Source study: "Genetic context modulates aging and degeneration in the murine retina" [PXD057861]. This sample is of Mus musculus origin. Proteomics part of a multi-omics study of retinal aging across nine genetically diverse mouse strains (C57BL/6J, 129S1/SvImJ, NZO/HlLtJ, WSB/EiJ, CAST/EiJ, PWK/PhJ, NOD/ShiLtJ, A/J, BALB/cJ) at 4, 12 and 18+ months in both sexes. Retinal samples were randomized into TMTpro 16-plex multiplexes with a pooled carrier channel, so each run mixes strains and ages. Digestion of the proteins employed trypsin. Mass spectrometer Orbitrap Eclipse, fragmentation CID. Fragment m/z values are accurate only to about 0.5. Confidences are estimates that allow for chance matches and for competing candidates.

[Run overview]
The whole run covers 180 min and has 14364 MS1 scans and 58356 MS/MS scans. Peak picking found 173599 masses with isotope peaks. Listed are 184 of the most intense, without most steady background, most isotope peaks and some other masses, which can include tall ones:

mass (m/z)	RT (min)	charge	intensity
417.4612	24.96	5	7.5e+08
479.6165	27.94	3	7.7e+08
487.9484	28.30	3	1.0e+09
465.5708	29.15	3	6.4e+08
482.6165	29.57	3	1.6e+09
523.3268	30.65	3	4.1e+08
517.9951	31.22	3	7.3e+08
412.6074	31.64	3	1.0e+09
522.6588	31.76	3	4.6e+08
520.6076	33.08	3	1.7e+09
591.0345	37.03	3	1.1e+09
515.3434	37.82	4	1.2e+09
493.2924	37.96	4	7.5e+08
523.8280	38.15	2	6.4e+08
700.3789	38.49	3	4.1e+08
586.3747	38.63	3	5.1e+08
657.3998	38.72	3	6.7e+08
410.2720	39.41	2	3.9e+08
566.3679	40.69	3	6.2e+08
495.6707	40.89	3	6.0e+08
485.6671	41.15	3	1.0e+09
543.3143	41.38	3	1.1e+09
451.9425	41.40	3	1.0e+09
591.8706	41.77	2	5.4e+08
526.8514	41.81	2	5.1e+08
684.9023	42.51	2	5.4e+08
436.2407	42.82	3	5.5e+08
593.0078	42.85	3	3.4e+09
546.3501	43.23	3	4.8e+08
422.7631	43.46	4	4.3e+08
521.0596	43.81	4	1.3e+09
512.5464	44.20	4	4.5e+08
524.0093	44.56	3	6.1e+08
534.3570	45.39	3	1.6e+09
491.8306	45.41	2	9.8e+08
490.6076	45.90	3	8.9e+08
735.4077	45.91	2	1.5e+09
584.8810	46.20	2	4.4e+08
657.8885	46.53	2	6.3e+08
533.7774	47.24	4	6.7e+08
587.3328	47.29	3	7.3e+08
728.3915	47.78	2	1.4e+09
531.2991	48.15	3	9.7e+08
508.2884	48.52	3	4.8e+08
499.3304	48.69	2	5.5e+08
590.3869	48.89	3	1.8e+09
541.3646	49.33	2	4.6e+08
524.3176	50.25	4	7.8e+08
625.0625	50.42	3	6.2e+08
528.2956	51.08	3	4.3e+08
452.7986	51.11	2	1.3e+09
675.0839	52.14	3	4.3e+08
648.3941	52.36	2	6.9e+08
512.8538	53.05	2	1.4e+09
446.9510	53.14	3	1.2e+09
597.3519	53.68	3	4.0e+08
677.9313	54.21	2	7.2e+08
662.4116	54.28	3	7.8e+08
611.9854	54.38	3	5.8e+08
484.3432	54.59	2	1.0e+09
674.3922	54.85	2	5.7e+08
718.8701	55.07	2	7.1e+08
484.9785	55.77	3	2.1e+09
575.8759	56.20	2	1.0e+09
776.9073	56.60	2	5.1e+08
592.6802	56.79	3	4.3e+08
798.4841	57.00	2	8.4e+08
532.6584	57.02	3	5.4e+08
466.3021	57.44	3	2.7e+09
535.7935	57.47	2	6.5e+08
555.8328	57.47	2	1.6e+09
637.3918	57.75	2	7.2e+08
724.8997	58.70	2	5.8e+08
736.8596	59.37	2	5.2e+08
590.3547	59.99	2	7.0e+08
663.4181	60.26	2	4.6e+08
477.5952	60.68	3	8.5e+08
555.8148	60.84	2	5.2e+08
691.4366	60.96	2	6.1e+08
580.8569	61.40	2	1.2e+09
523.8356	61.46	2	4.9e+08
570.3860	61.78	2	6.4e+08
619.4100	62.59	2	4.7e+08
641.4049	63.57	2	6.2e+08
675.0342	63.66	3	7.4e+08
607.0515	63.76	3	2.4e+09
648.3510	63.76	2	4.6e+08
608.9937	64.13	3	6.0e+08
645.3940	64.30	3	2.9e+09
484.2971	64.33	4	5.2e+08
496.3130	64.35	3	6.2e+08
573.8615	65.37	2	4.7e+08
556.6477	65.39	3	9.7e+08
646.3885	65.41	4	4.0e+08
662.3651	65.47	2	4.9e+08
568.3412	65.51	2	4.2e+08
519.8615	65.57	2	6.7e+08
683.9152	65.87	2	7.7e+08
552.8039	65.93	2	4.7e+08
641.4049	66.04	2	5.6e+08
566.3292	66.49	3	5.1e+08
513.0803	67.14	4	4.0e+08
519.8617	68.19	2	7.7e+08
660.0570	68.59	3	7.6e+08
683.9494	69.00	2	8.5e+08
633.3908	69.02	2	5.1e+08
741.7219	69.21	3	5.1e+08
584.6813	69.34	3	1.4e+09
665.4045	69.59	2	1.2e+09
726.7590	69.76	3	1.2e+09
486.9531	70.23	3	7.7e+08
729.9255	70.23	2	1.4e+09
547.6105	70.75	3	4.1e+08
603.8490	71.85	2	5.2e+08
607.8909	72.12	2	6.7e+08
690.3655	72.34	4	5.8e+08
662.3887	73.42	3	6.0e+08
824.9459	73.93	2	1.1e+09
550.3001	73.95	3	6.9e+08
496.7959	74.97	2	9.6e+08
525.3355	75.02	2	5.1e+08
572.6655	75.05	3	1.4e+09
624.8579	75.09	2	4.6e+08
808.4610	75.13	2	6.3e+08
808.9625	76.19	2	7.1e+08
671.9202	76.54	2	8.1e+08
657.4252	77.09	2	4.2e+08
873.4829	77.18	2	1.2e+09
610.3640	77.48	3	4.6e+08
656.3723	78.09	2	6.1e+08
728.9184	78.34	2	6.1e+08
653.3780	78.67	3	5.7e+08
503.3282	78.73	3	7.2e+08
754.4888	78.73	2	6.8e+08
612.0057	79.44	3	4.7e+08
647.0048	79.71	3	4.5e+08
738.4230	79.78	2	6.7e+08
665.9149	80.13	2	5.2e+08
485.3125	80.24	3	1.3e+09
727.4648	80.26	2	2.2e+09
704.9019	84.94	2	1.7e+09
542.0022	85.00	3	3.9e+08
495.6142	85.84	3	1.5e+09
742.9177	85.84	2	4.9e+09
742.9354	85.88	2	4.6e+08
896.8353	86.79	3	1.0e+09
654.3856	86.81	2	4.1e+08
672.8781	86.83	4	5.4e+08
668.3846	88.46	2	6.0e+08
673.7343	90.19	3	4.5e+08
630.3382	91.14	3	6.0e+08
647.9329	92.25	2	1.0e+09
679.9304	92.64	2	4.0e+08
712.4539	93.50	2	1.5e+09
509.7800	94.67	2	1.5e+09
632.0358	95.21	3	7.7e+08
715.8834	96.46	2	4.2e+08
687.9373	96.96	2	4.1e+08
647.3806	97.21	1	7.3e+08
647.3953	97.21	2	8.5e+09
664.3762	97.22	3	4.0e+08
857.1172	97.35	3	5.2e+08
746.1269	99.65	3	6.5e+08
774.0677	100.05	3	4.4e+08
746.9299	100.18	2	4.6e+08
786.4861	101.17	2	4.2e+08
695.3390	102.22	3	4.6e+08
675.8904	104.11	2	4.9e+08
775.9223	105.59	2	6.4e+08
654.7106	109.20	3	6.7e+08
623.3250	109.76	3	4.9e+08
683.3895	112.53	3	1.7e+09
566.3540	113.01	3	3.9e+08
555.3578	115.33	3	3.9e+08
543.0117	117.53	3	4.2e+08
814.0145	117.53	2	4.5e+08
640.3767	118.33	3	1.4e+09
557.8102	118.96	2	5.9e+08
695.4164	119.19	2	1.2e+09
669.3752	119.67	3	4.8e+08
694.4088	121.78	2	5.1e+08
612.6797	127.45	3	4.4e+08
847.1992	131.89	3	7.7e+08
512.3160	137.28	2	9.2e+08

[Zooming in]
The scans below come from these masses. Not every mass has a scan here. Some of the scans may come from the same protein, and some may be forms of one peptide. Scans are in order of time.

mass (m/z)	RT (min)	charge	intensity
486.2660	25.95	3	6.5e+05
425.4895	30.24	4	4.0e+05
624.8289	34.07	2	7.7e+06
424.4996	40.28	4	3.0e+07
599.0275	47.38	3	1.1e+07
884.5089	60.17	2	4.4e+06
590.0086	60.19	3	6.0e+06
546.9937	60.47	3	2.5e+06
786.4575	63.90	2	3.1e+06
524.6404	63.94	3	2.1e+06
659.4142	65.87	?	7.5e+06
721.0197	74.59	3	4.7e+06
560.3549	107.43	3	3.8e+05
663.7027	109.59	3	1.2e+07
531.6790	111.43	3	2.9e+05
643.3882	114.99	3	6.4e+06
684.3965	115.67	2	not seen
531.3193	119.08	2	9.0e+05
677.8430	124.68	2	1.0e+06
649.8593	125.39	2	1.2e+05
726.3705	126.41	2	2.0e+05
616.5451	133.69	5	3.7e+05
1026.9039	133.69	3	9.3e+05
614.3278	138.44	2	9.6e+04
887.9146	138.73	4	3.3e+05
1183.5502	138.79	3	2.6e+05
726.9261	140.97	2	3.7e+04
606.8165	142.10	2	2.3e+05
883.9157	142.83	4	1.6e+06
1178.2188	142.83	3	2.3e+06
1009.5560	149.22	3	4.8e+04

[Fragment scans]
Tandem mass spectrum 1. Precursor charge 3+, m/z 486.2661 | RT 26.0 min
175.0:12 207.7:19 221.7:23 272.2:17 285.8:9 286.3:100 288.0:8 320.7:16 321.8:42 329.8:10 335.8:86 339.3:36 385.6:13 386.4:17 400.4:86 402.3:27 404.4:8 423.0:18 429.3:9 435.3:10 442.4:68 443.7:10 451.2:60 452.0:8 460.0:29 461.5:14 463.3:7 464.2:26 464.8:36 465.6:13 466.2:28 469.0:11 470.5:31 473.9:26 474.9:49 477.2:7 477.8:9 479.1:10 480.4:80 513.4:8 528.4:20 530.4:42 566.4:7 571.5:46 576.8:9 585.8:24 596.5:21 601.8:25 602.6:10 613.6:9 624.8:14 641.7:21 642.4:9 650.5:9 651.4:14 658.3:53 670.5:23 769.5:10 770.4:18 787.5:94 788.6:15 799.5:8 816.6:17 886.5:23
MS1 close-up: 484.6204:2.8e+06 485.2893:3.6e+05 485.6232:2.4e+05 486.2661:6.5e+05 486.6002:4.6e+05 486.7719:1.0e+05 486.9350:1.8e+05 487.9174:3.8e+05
Leading candidate: [+304.2071]-HEVEQQNIR
Posterior probability: 99%
Marked peaks:
175.0: y1
221.7: b1++
286.3: b2++
329.8: y5++
335.8: b3++
400.4: b4++
402.3: y3
442.4: b1
443.7: y7++
464.2: b5++
480.4: precursor-H2O+++
528.4: b6++
530.4: y4
571.5: b2
585.8: b7++
658.3: y5
670.5: b3
787.5: y6
788.6: y6 M+1
799.5: b4
886.5: y7

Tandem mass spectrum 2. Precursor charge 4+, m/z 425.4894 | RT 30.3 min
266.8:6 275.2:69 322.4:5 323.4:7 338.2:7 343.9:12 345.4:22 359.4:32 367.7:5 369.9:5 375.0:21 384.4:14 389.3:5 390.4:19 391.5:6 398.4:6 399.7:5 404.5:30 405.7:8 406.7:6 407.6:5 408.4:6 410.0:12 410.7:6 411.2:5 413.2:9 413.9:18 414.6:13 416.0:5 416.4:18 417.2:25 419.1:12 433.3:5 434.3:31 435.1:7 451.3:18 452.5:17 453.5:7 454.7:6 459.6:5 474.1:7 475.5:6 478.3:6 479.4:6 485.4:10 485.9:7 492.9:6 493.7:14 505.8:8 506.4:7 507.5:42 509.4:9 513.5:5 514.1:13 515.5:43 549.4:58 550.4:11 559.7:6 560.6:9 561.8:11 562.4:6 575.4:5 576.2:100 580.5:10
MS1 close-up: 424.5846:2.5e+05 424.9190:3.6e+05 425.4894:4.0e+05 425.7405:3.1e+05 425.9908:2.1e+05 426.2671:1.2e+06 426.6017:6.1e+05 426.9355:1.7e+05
Leading candidate: [+304.2071]-EVRPQVHPNYR
Posterior probability: 98%
Marked peaks:
275.2: y4++
338.2: y2
343.9: y5++
345.4: b3++
434.3: b1
505.8: y8++
507.5: b6++
549.4: y4
550.4: y4 M+1
576.2: b7++

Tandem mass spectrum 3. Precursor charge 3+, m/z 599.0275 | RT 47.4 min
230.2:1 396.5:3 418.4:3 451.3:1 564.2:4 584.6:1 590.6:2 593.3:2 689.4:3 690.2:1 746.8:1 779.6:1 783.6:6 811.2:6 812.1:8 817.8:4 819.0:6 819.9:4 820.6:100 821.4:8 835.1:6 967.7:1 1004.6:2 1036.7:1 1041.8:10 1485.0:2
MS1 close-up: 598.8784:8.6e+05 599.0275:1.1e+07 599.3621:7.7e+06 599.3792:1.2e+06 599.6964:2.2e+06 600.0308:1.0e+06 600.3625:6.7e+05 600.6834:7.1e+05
Leading candidate: [+304.2071]-INTNQEALK[+304.2071]R
Posterior probability: 60%
Marked peaks:
396.5: y4++
418.4: b1
593.3: precursor-H2O+++
689.4: y9++
811.2: b9++
1004.6: b6

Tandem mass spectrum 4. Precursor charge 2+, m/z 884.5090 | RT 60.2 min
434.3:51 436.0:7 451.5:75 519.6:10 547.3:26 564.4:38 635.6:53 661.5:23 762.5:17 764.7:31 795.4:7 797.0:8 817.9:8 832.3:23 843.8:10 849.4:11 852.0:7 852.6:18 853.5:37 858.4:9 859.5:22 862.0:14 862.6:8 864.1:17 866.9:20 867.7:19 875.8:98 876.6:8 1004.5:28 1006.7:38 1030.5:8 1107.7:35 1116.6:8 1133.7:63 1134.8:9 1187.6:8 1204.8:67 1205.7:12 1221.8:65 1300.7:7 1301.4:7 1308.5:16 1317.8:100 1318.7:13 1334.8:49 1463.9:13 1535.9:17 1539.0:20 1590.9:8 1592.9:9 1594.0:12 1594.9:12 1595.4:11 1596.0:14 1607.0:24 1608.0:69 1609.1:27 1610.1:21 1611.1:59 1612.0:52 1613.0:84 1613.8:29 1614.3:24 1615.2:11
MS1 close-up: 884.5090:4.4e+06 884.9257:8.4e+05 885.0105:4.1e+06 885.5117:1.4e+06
Leading candidate: [+304.2071]-EINTNQEALK[+304.2071]
Posterior probability: 99%
Marked peaks:
434.3: b1
451.5: y1
519.6: a2
547.3: b2
564.4: y2
635.6: y3
661.5: b3
762.5: b4
764.7: y4
858.4: b5-H2O
859.5: b5-NH3
875.8: precursor-H2O++
1004.5: b6
1006.7: y6
1107.7: y7
1116.6: b7-NH3
1133.7: b7
1134.8: b7 M+1
1187.6: b8-NH3
1204.8: b8
1205.7: b8 M+1
1221.8: y8
1300.7: b9-NH3
1317.8: b9
1318.7: b9 M+1
1334.8: y9

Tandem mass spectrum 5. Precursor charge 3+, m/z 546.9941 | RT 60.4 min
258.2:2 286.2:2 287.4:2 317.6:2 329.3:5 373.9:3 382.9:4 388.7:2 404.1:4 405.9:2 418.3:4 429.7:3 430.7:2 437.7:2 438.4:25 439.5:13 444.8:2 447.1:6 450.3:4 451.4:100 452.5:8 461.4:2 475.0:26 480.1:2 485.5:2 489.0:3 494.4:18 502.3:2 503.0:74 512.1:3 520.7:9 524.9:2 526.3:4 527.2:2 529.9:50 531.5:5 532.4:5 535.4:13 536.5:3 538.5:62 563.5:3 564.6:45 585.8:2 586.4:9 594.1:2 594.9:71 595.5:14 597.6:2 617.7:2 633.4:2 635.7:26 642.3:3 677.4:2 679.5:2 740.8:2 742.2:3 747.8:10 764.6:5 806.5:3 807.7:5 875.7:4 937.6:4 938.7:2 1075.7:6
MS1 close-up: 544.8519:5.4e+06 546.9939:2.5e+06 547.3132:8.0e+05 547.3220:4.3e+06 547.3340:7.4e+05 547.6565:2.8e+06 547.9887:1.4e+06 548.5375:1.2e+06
Compared with scan 4, the neutral mass is about 129.04 Da lighter. The peaks in common include that scan's y1, y2, y3 and y4. Moved by the same mass: that scan's b6 to 875.7 (b5 here), b8 to 1075.7 (b7 here).
Leading candidate: [+304.2071]-INTNQEALK[+304.2071]
Posterior probability: 99%
Marked peaks:
373.9: y4-H2O++
382.9: y4++
447.1: y5++
451.4: y1
452.5: y1 M+1
503.0: b6++
538.5: b7++
564.6: y2
594.9: b8++
635.7: y3
747.8: b4 or y4-NH3
764.6: y4
875.7: b5
1075.7: b7

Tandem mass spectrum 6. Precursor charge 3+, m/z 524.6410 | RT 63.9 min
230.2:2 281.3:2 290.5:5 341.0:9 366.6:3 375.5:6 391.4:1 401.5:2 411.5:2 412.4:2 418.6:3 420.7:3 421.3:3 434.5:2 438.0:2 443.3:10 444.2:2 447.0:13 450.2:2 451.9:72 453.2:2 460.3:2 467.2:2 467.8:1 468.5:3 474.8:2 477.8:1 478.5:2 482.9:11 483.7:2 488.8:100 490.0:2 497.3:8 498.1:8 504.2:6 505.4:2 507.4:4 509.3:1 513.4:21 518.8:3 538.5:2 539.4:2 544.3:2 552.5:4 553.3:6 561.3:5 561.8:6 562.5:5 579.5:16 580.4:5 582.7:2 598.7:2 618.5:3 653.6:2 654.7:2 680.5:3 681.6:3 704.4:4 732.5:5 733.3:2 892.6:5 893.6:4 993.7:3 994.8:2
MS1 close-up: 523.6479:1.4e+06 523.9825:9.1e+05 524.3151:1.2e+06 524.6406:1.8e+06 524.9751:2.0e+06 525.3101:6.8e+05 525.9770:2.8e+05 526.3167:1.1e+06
Leading candidate: [+304.2071]-ISLNC[+57.0215]TQK[+304.2071]
Posterior probability: 90%
Marked peaks:
341.0: y3++
418.6: b1
447.0: b5++
497.3: b6++
579.5: y2
580.4: y2 M+1
618.5: b3
680.5: y3
732.5: b4
892.6: b5
893.6: b5 M+1
993.7: b6
994.8: b6 M+1

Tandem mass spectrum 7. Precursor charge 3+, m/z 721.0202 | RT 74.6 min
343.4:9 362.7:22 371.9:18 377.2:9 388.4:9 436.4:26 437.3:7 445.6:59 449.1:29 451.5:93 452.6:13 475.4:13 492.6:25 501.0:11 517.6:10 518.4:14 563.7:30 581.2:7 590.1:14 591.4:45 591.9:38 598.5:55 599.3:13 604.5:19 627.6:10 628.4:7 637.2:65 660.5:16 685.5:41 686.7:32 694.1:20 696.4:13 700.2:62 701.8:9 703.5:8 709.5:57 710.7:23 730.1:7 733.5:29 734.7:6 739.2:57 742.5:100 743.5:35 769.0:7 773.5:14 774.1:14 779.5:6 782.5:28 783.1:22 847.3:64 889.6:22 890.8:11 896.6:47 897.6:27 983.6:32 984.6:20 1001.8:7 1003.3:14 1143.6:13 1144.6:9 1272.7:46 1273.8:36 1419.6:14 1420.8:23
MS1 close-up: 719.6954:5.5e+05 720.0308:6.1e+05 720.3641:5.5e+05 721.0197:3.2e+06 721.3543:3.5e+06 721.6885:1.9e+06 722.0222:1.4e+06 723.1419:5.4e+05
Leading candidate: [+304.2071]-AVEEYSC[+57.0215]EFGSM[+15.9949]K[+304.2071]
Posterior probability: 99%
Marked peaks:
343.4: y3++
371.9: y4++
445.6: y5++
451.5: y1
452.6: y1 M+1
475.4: b2
492.6: b6++
501.0: y6-H2O++
590.1: y7++
598.5: y2
599.3: y2 M+1
604.5: b3
637.2: b8++
685.5: y3
730.1: b10-H2O++
733.5: b4
734.7: b4 M+1
739.2: b10++
742.5: y4
743.5: y4 M+1
773.5: b11-H2O++
779.5: y10++
782.5: b11++
847.3: b12-H2O++
889.6: y5
890.8: y5 M+1
896.6: b5
897.6: b5 M+1
983.6: b6
984.6: b6 M+1
1143.6: b7
1144.6: b7 M+1
1272.7: b8
1273.8: b8 M+1
1419.6: b9

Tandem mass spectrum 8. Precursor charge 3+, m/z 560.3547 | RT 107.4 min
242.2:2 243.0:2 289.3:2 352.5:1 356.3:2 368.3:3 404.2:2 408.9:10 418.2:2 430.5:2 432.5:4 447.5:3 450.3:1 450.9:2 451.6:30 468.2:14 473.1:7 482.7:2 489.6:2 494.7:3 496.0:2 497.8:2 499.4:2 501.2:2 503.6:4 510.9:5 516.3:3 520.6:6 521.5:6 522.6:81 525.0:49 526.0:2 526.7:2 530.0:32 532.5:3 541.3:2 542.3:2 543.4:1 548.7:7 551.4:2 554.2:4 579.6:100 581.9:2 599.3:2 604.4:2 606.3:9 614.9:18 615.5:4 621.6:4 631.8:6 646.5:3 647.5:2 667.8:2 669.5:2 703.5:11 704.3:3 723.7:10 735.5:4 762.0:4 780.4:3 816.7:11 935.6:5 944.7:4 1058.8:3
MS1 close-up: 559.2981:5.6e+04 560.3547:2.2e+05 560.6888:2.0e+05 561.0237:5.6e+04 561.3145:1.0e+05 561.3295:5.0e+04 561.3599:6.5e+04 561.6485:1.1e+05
Leading candidate: [+304.2071]-IWVLQNVAK[+304.2071]
Posterior probability: 99%
Marked peaks:
368.3: y4++
408.9: b4++
432.5: y5++
451.6: y1
473.1: b5++
522.6: y2
530.0: b6++
579.6: b7++
604.4: b2
606.3: b8-H2O++
614.9: b8++
621.6: y3
631.8: y8++
703.5: b3
704.3: b3 M+1
735.5: y4
816.7: b4
944.7: b5
1058.8: b6

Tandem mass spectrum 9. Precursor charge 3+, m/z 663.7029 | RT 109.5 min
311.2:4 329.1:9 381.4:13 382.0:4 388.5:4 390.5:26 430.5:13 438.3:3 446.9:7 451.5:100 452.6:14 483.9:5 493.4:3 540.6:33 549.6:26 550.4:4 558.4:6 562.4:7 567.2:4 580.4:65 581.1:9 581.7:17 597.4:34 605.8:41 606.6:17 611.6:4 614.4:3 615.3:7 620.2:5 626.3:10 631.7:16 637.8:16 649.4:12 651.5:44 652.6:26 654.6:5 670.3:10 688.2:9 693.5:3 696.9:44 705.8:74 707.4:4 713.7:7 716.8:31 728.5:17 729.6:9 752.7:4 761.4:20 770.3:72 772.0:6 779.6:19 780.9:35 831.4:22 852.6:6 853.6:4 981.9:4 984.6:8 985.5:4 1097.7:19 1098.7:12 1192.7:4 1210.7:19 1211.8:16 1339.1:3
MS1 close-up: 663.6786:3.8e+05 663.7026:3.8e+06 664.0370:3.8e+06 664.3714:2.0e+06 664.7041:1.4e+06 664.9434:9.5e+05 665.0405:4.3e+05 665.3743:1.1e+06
Leading candidate: [+42.0106]-ASQTQGIQQLLQAEK[+304.2071]
Posterior probability: 99%
Marked peaks:
311.2: b3-H2O
329.1: b3
390.5: y4++
446.9: y5++
451.5: y1
452.6: y1 M+1
483.9: b9-H2O++
540.6: b10-H2O++
549.6: b10++
558.4: b5
562.4: y2-H2O
580.4: y2
605.8: b11++
615.3: b6
631.7: y8++
651.5: y3
670.3: b12++
688.2: y9++
705.8: b13++
716.8: y10++
728.5: b7
729.6: b7 M+1
770.3: b14++
779.6: y4
780.9: y11++
831.4: y12++
984.6: b9
985.5: b9 M+1
1097.7: b10
1098.7: b10 M+1
1192.7: b11-H2O
1210.7: b11
1211.8: b11 M+1

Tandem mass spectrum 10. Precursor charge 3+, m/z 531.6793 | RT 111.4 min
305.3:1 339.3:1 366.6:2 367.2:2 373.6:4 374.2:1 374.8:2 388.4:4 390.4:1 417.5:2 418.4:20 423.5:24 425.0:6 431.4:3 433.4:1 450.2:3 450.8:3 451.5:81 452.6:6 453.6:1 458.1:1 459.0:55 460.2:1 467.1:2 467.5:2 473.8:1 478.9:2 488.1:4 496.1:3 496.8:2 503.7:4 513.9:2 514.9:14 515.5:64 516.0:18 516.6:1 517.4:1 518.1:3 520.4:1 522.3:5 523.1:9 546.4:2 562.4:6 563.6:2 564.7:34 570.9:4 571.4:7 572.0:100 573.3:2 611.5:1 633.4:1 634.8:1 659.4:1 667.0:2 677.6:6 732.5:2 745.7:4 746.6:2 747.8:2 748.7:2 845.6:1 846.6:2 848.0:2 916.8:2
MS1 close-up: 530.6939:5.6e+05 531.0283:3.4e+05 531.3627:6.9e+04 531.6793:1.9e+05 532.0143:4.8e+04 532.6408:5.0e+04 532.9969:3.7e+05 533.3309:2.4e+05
Leading candidate: [+304.2071]-NEALIALLK[+304.2071]
Posterior probability: 99%
Marked peaks:
423.5: b5++
431.4: y5++
451.5: y1
452.6: y1 M+1
459.0: b6++
488.1: y6++
515.5: b7++
564.7: y2
572.0: b8++
677.6: y3
732.5: b4
916.8: b6

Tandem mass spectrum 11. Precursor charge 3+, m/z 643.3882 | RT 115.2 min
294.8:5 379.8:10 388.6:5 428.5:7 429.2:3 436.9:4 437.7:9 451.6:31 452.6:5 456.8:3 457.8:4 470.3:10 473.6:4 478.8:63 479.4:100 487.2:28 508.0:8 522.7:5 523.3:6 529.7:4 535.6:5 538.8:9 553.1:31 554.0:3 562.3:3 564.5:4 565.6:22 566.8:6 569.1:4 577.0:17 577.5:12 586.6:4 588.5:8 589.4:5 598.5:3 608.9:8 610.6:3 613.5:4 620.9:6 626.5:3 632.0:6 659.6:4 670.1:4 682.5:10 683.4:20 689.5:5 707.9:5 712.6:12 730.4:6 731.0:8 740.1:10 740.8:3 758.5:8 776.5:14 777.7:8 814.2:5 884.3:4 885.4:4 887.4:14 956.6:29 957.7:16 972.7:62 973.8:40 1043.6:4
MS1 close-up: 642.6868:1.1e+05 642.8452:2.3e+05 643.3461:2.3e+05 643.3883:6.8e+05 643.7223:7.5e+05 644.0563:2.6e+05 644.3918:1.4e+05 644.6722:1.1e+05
Leading candidate: [+304.2071]-AITVSPVPFFNK[+304.2071]
Posterior probability: 99%
Marked peaks:
437.7: b6++
451.6: y1
452.6: y1 M+1
478.8: y5++
487.2: b7++
565.6: y2
577.0: y7++
670.1: y9++
682.5: b10++
689.5: b4
712.6: y3
776.5: b5
777.7: b5 M+1
956.6: y5
957.7: y5 M+1
972.7: b7
973.8: b7 M+1

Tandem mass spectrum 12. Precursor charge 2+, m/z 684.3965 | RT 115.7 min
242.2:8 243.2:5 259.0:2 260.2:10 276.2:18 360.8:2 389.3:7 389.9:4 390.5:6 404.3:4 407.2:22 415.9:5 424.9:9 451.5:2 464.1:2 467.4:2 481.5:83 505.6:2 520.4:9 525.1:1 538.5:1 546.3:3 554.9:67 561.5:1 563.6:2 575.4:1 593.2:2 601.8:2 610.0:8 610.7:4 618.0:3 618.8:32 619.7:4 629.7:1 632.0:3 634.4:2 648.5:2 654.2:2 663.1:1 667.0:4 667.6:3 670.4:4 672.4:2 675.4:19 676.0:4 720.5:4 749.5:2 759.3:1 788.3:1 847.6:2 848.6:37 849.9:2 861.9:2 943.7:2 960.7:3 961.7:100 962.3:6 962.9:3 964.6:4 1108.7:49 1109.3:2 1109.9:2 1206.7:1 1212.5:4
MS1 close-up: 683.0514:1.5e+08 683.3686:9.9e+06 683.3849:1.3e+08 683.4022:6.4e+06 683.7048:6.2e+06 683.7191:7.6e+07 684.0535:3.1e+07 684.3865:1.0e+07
Leading candidate: [+304.2071]-VTNTQIFQL
Posterior probability: 99%
Marked peaks:
242.2: y2-H2O
260.2: y2
389.3: y3-H2O
404.3: b1
407.2: y3
520.4: y4
675.4: precursor-H2O++
720.5: b4
749.5: y6
848.6: b5
943.7: b6-H2O
961.7: b6
964.6: y8
1108.7: b7

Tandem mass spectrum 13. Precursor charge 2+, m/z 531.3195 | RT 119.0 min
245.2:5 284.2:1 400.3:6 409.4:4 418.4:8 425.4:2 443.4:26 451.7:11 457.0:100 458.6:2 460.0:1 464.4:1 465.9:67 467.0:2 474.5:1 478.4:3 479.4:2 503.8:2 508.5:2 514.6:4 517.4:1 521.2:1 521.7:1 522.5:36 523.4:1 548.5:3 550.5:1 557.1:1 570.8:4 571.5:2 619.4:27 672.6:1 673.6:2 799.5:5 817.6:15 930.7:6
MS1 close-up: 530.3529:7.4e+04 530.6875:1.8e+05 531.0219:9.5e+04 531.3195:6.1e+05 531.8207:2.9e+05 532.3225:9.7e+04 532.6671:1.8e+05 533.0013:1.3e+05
Leading candidate: [+304.2071]-GWAPTLI
Posterior probability: 95%
Marked peaks:
245.2: y2
443.4: y4
514.6: y5
522.5: precursor-H2O++
548.5: b2
619.4: b3
799.5: b5-H2O
817.6: b5
930.7: b6

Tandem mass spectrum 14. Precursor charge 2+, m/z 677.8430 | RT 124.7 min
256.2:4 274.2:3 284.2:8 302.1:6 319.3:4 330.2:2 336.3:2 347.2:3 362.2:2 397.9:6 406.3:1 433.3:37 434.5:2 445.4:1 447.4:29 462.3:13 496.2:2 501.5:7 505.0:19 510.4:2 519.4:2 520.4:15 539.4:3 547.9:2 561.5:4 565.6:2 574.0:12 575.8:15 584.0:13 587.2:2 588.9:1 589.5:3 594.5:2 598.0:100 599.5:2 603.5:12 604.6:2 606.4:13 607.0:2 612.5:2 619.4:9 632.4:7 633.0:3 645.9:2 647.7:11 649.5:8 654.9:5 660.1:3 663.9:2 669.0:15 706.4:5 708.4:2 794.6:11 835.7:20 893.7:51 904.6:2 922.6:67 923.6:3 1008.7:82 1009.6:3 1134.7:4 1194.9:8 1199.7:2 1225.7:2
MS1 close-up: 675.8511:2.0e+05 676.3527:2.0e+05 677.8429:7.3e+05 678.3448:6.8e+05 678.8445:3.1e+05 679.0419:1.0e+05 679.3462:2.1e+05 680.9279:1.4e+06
Leading candidate: [+304.2071]-STGVWSPWM
Posterior probability: 95%
Marked peaks:
319.3: y2-NH3
336.3: y2
433.3: y3
434.5: y3 M+1
520.4: y4
649.5: b4
669.0: precursor-H2O++
706.4: y5
835.7: b5
904.6: b6-H2O
922.6: b6
923.6: b6 M+1

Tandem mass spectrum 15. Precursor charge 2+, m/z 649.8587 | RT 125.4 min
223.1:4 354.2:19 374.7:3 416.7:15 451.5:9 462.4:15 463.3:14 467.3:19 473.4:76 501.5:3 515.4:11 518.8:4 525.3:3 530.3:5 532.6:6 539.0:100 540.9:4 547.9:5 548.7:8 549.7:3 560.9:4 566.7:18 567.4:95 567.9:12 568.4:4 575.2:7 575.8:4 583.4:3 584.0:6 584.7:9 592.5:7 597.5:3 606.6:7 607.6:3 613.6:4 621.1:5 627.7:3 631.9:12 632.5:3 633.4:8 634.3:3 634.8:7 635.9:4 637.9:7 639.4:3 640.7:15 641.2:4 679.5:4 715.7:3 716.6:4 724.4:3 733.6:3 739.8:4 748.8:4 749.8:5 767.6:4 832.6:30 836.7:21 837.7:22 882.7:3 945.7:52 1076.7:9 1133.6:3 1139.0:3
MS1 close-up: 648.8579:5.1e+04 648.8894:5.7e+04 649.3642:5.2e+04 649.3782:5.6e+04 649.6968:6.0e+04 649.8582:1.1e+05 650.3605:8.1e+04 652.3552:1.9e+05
Leading candidate: [+304.2071]-NLSGGVLMGF
Posterior probability: 99%
Marked peaks:
223.1: y2
354.2: y3
467.3: y4
515.4: b2-NH3
640.7: precursor-H2O++
716.6: b5-NH3
733.6: b5
767.6: y8
832.6: b6
945.7: b7
1076.7: b8
1133.6: b9

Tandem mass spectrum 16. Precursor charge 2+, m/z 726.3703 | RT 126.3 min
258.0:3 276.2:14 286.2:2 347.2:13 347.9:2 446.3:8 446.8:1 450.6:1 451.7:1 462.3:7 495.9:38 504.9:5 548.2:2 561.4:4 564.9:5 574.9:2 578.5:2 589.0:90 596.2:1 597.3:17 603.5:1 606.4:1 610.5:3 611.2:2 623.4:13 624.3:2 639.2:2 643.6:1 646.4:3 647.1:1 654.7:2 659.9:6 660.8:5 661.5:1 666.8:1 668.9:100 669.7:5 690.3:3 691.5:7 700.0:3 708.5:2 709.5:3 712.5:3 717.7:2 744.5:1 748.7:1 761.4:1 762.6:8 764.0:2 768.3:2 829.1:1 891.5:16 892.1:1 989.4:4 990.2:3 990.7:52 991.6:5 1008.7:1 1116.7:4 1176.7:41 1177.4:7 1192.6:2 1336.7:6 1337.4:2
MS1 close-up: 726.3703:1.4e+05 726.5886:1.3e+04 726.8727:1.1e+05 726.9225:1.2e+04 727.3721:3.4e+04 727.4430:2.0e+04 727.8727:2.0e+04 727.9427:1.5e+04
Leading candidate: [+304.2071]-C[+57.0215]LIAEVWC[+57.0215]P
Posterior probability: 99%
Marked peaks:
276.2: y2
462.3: y3
561.4: y4
690.3: y5
691.5: b3
717.7: precursor-H2O++
762.6: b4
891.5: b5
990.7: b6
991.6: b6 M+1
1176.7: b7
1336.7: b8

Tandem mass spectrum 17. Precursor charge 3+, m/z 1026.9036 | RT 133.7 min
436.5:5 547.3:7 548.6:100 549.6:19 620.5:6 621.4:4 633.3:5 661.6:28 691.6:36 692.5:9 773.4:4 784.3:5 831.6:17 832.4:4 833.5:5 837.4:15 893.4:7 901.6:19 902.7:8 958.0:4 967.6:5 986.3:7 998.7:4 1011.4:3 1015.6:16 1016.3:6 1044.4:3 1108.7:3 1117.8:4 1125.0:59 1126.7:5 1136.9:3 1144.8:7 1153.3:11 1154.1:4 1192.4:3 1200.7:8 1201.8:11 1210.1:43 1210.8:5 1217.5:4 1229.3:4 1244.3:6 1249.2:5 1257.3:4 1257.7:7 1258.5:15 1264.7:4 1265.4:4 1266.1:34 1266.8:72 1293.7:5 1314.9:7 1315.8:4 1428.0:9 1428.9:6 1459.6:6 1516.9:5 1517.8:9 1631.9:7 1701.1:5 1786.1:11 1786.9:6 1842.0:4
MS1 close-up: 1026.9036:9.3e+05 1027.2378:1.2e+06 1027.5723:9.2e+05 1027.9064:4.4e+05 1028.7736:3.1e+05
Leading candidate: [+304.2071]-MLAAPINPSDINMIQGNYGLLPK[+304.2071]
Posterior probability: 99%
Marked peaks:
436.5: b1
548.6: y2
620.5: b3
661.6: y3
691.6: b4
692.5: b4 M+1
831.6: y5
832.4: y5 M+1
837.4: b13++
901.6: b6
902.7: b6 M+1
958.0: b15++
986.3: b16++
998.7: b7-NH3
1015.6: b7
1108.7: y7
1125.0: b18++
1153.3: b19++
1200.7: b20-H2O++
1266.1: y21++
1293.7: y9
1428.0: b11
1428.9: b11 M+1
1786.1: b14
1786.9: b14 M+1

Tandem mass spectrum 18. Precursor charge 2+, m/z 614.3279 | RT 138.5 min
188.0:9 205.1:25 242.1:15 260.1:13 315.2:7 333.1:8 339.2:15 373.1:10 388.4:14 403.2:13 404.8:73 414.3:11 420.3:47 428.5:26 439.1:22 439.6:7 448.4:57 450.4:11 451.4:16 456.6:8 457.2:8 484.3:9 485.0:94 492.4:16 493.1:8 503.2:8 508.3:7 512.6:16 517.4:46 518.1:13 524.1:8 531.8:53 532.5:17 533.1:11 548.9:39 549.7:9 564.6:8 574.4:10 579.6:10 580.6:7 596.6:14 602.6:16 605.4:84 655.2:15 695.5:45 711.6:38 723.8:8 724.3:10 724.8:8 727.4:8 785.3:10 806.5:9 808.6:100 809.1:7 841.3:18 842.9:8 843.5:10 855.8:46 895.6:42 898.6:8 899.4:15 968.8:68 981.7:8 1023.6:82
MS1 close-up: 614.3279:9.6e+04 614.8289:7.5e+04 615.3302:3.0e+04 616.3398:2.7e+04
Leading candidate: [+304.2071]-GFWLSQW
Posterior probability: 90%
Marked peaks:
205.1: y1
315.2: y2-H2O
333.1: y2
403.2: y3-NH3
420.3: y3
605.4: precursor-H2O++
695.5: b3
808.6: b4
895.6: b5
1023.6: b6

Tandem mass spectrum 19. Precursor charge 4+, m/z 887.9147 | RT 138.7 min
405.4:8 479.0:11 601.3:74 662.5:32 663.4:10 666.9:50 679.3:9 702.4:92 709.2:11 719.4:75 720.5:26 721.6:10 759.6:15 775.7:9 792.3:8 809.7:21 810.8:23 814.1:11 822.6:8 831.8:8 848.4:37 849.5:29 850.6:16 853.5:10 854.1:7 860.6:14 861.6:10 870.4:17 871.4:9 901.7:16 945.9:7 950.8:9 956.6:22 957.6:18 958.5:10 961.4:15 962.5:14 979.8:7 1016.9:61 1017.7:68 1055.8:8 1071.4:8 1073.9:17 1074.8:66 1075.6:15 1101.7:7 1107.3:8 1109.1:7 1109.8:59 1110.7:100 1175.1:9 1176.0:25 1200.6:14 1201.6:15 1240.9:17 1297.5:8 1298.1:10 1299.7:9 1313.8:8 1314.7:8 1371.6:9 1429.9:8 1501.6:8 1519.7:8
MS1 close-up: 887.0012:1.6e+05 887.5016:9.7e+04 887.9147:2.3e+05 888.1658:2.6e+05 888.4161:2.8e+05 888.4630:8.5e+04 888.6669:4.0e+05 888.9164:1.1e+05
Leading candidate: [+304.2071]-TQQFFDEMADPDLLEESSSLLEPNEM[+15.9949]GR
Posterior probability: 90%
Marked peaks:
662.5: b3
663.4: b3 M+1
719.4: y6
720.5: y6 M+1
759.6: b10++
809.7: b4
848.4: y7
854.1: y15++
901.7: y16-H2O++
956.6: b5
961.4: y8
1016.9: y18++
1074.8: y9
1075.6: y9 M+1
1109.8: y20++
1175.1: y21++
1200.6: b7
1297.5: y23++
1313.8: b8-H2O

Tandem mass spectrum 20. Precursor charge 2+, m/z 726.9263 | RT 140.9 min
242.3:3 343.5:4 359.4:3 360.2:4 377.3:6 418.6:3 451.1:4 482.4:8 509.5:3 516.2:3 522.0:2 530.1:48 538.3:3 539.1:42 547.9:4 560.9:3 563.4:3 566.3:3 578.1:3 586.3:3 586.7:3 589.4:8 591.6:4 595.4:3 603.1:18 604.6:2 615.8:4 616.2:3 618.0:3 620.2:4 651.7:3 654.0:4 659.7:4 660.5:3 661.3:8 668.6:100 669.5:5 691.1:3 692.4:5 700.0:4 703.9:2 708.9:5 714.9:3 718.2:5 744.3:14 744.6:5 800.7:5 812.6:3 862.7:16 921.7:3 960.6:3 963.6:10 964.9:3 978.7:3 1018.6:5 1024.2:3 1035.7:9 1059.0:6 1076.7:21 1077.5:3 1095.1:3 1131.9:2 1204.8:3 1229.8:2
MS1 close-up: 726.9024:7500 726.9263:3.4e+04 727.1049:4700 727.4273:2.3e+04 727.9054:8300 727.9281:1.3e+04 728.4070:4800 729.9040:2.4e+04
Leading candidate: [+304.2071]-LPAYLTIQMV
Posterior probability: 99%
Marked peaks:
359.4: y3-H2O
377.3: y3
591.6: y5
862.7: b5
963.6: b6
1035.7: y9
1076.7: b7
1204.8: b8

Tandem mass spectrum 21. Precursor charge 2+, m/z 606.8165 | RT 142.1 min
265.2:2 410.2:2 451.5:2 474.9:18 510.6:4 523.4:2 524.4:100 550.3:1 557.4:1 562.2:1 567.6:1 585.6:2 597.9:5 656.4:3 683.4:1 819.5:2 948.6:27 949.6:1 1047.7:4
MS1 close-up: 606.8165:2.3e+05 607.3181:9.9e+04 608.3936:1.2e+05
Leading candidate: [+304.2071]-FGFYEVF
Posterior probability: 99%
Marked peaks:
265.2: y2
474.9: b5++
597.9: precursor-H2O++
656.4: b3
819.5: b4
948.6: b5
949.6: b5 M+1
1047.7: b6

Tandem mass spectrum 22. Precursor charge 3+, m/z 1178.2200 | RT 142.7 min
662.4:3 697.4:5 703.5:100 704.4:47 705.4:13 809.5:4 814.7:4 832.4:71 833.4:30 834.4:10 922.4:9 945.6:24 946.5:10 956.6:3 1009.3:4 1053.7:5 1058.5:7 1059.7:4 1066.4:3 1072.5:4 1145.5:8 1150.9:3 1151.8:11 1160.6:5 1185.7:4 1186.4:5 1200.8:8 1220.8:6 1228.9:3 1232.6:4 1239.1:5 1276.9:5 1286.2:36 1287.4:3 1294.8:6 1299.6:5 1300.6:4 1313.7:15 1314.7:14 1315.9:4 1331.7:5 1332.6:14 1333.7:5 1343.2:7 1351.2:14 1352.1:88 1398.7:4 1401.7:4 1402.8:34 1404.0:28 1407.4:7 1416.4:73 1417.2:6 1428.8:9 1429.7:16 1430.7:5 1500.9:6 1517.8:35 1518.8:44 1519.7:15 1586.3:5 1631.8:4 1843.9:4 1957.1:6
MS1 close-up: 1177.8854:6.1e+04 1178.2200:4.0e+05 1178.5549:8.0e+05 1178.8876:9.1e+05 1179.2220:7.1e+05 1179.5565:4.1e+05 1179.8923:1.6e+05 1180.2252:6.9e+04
Compared with scan 19, this peptide measures about 15.99 Da lighter. Shared peaks include that scan's b3, b4, b5 and b7. Shifted by that mass: scan 19's y6 to 703.5, y7 to 832.4, y8 to 945.6, y9 to 1058.5.
Leading candidate: [+304.2071]-TQQFFDEMADPDLLEESSSLLEPNEMGR
Posterior probability: 90%
Marked peaks:
662.4: b3
703.5: y6
704.4: y6 M+1
809.5: b4
832.4: y7
833.4: y7 M+1
945.6: y8
946.5: y8 M+1
956.6: b5
1053.7: b6-H2O
1058.5: y9
1059.7: y9 M+1
1066.4: y19++
1185.7: b18-H2O++
1200.8: b7
1232.6: y11
1294.8: b20++
1313.7: b8-H2O
1331.7: b8
1351.2: b21++
1402.8: b9
1404.0: b9 M+1
1517.8: b10

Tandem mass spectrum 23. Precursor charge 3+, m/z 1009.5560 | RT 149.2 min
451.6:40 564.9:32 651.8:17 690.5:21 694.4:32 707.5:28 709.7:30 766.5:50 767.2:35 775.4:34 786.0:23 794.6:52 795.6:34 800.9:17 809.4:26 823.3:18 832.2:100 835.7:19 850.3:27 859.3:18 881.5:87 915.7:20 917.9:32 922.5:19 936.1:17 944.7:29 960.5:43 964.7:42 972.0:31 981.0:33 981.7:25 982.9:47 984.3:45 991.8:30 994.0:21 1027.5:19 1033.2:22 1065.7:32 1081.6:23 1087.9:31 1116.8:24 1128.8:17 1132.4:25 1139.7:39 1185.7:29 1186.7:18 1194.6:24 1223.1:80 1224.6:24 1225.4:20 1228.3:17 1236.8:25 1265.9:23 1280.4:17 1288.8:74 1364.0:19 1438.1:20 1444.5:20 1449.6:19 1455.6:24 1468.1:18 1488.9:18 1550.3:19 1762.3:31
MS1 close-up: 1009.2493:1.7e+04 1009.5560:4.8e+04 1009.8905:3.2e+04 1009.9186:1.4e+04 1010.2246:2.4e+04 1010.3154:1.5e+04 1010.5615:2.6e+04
Leading candidate: [+304.2071]-TDVVTGFDPLSLLVAETEQQQK[+304.2071]
Posterior probability: 99%
Marked peaks:
451.6: y1
690.5: y3-NH3
707.5: y3
766.5: b12-H2O++
775.4: b12++
823.3: b13-H2O++
832.2: b13++
835.7: y4
881.5: b14++
944.7: y14++
964.7: y5
981.7: b16++
1065.7: y6
1087.9: b18-H2O++
1139.7: b8
1194.6: y7
1224.6: b20++
1236.8: b9
1265.9: y8
1288.8: b21++
1762.3: b14

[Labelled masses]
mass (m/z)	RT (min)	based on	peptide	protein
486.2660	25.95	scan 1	[+304.2071]-HEVEQQNIR	Taok3
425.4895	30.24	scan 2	[+304.2071]-EVRPQVHPNYR	Atp6v1g2
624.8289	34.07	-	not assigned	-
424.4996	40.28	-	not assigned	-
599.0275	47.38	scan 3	[+304.2071]-INTNQEALK[+304.2071]R (uncertain)	Atp6v0a1, if the peptide is right
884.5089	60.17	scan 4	[+304.2071]-EINTNQEALK[+304.2071]	Atp6v0a1
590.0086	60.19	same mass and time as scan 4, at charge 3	[+304.2071]-EINTNQEALK[+304.2071]	Atp6v0a1
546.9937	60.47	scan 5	[+304.2071]-INTNQEALK[+304.2071]	Atp6v0a1
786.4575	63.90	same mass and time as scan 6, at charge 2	[+304.2071]-ISLNC[+57.0215]TQK[+304.2071]	Nif3l1
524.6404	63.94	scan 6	[+304.2071]-ISLNC[+57.0215]TQK[+304.2071]	Nif3l1
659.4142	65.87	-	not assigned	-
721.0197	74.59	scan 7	[+304.2071]-AVEEYSC[+57.0215]EFGSM[+15.9949]K[+304.2071]	Slc25a3
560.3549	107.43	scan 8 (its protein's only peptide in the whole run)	[+304.2071]-IWVLQNVAK[+304.2071]	Ptar1 (rests on one peptide)
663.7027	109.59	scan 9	[+42.0106]-ASQTQGIQQLLQAEK[+304.2071]	Atp6v1g2
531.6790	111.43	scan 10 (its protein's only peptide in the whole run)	[+304.2071]-NEALIALLK[+304.2071]	Pls1 (rests on one peptide)
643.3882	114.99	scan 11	[+304.2071]-AITVSPVPFFNK[+304.2071]	Dnajc6
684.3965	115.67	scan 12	[+304.2071]-VTNTQIFQL	Dnajc6
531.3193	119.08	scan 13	[+304.2071]-GWAPTLI	Slc25a3 (or a close relative)
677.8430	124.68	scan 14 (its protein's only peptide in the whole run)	[+304.2071]-STGVWSPWM	Arsb (rests on one peptide)
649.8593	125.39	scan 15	[+304.2071]-NLSGGVLMGF	Dennd4a
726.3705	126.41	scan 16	[+304.2071]-C[+57.0215]LIAEVWC[+57.0215]P	Atp6v0a1 (or a close relative)
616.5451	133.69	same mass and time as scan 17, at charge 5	[+304.2071]-MLAAPINPSDINMIQGNYGLLPK[+304.2071]	Mecr
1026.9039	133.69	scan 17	[+304.2071]-MLAAPINPSDINMIQGNYGLLPK[+304.2071]	Mecr
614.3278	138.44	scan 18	[+304.2071]-GFWLSQW	Mecr
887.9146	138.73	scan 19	[+304.2071]-TQQFFDEMADPDLLEESSSLLEPNEM[+15.9949]GR	a variant or close relative of Atp6v0a1
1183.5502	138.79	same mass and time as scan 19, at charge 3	[+304.2071]-TQQFFDEMADPDLLEESSSLLEPNEM[+15.9949]GR	a variant or close relative of Atp6v0a1
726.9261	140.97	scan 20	[+304.2071]-LPAYLTIQMV	Usp14
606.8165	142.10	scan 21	[+304.2071]-FGFYEVF	Slc25a3
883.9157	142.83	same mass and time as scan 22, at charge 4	[+304.2071]-TQQFFDEMADPDLLEESSSLLEPNEMGR	a variant or close relative of Atp6v0a1
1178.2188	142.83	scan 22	[+304.2071]-TQQFFDEMADPDLLEESSSLLEPNEMGR	a variant or close relative of Atp6v0a1
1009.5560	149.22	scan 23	[+304.2071]-TDVVTGFDPLSLLVAETEQQQK[+304.2071]	Dennd4a

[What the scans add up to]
- Scans 2 and 9: 2 peptides of V-type proton ATPase subunit G 2 (Atp6v1g2, Q9WTT4). These scans cover residues 2-16 and 105-115 of its 118 residues.
- Scans 4, 5, 16, 19 and 22: 4 peptides of V-type proton ATPase 116 kDa subunit a 1 (Atp6v0a1, Q9Z1G4) or of its close relatives. Scan 3 may belong here too.
- Scans 7, 13 and 21: 3 peptides of Solute carrier family 25 member 3 (Slc25a3, Q8VEM8). These scans cover residues 46-58, 117-123 and 133-139 of its 357 residues. 1 of the peptides could also come from a close relative.
- Scans 11 and 12: 2 peptides of Auxilin (Dnajc6, Q80TZ3). These scans cover residues 260-271 and 340-348 of its 938 residues.
- Scans 15 and 23: 2 peptides of DENN domain containing 4A (Dennd4a, E9Q8V6). These scans cover residues 1034-1043 and 1161-1182 of its 1869 residues.
- Scans 17 and 18: 2 peptides of Enoyl-[acyl-carrier-protein] reductase, mitochondrial (Mecr, Q9DCS3). These scans cover residues 77-99 and 309-315 of its 373 residues.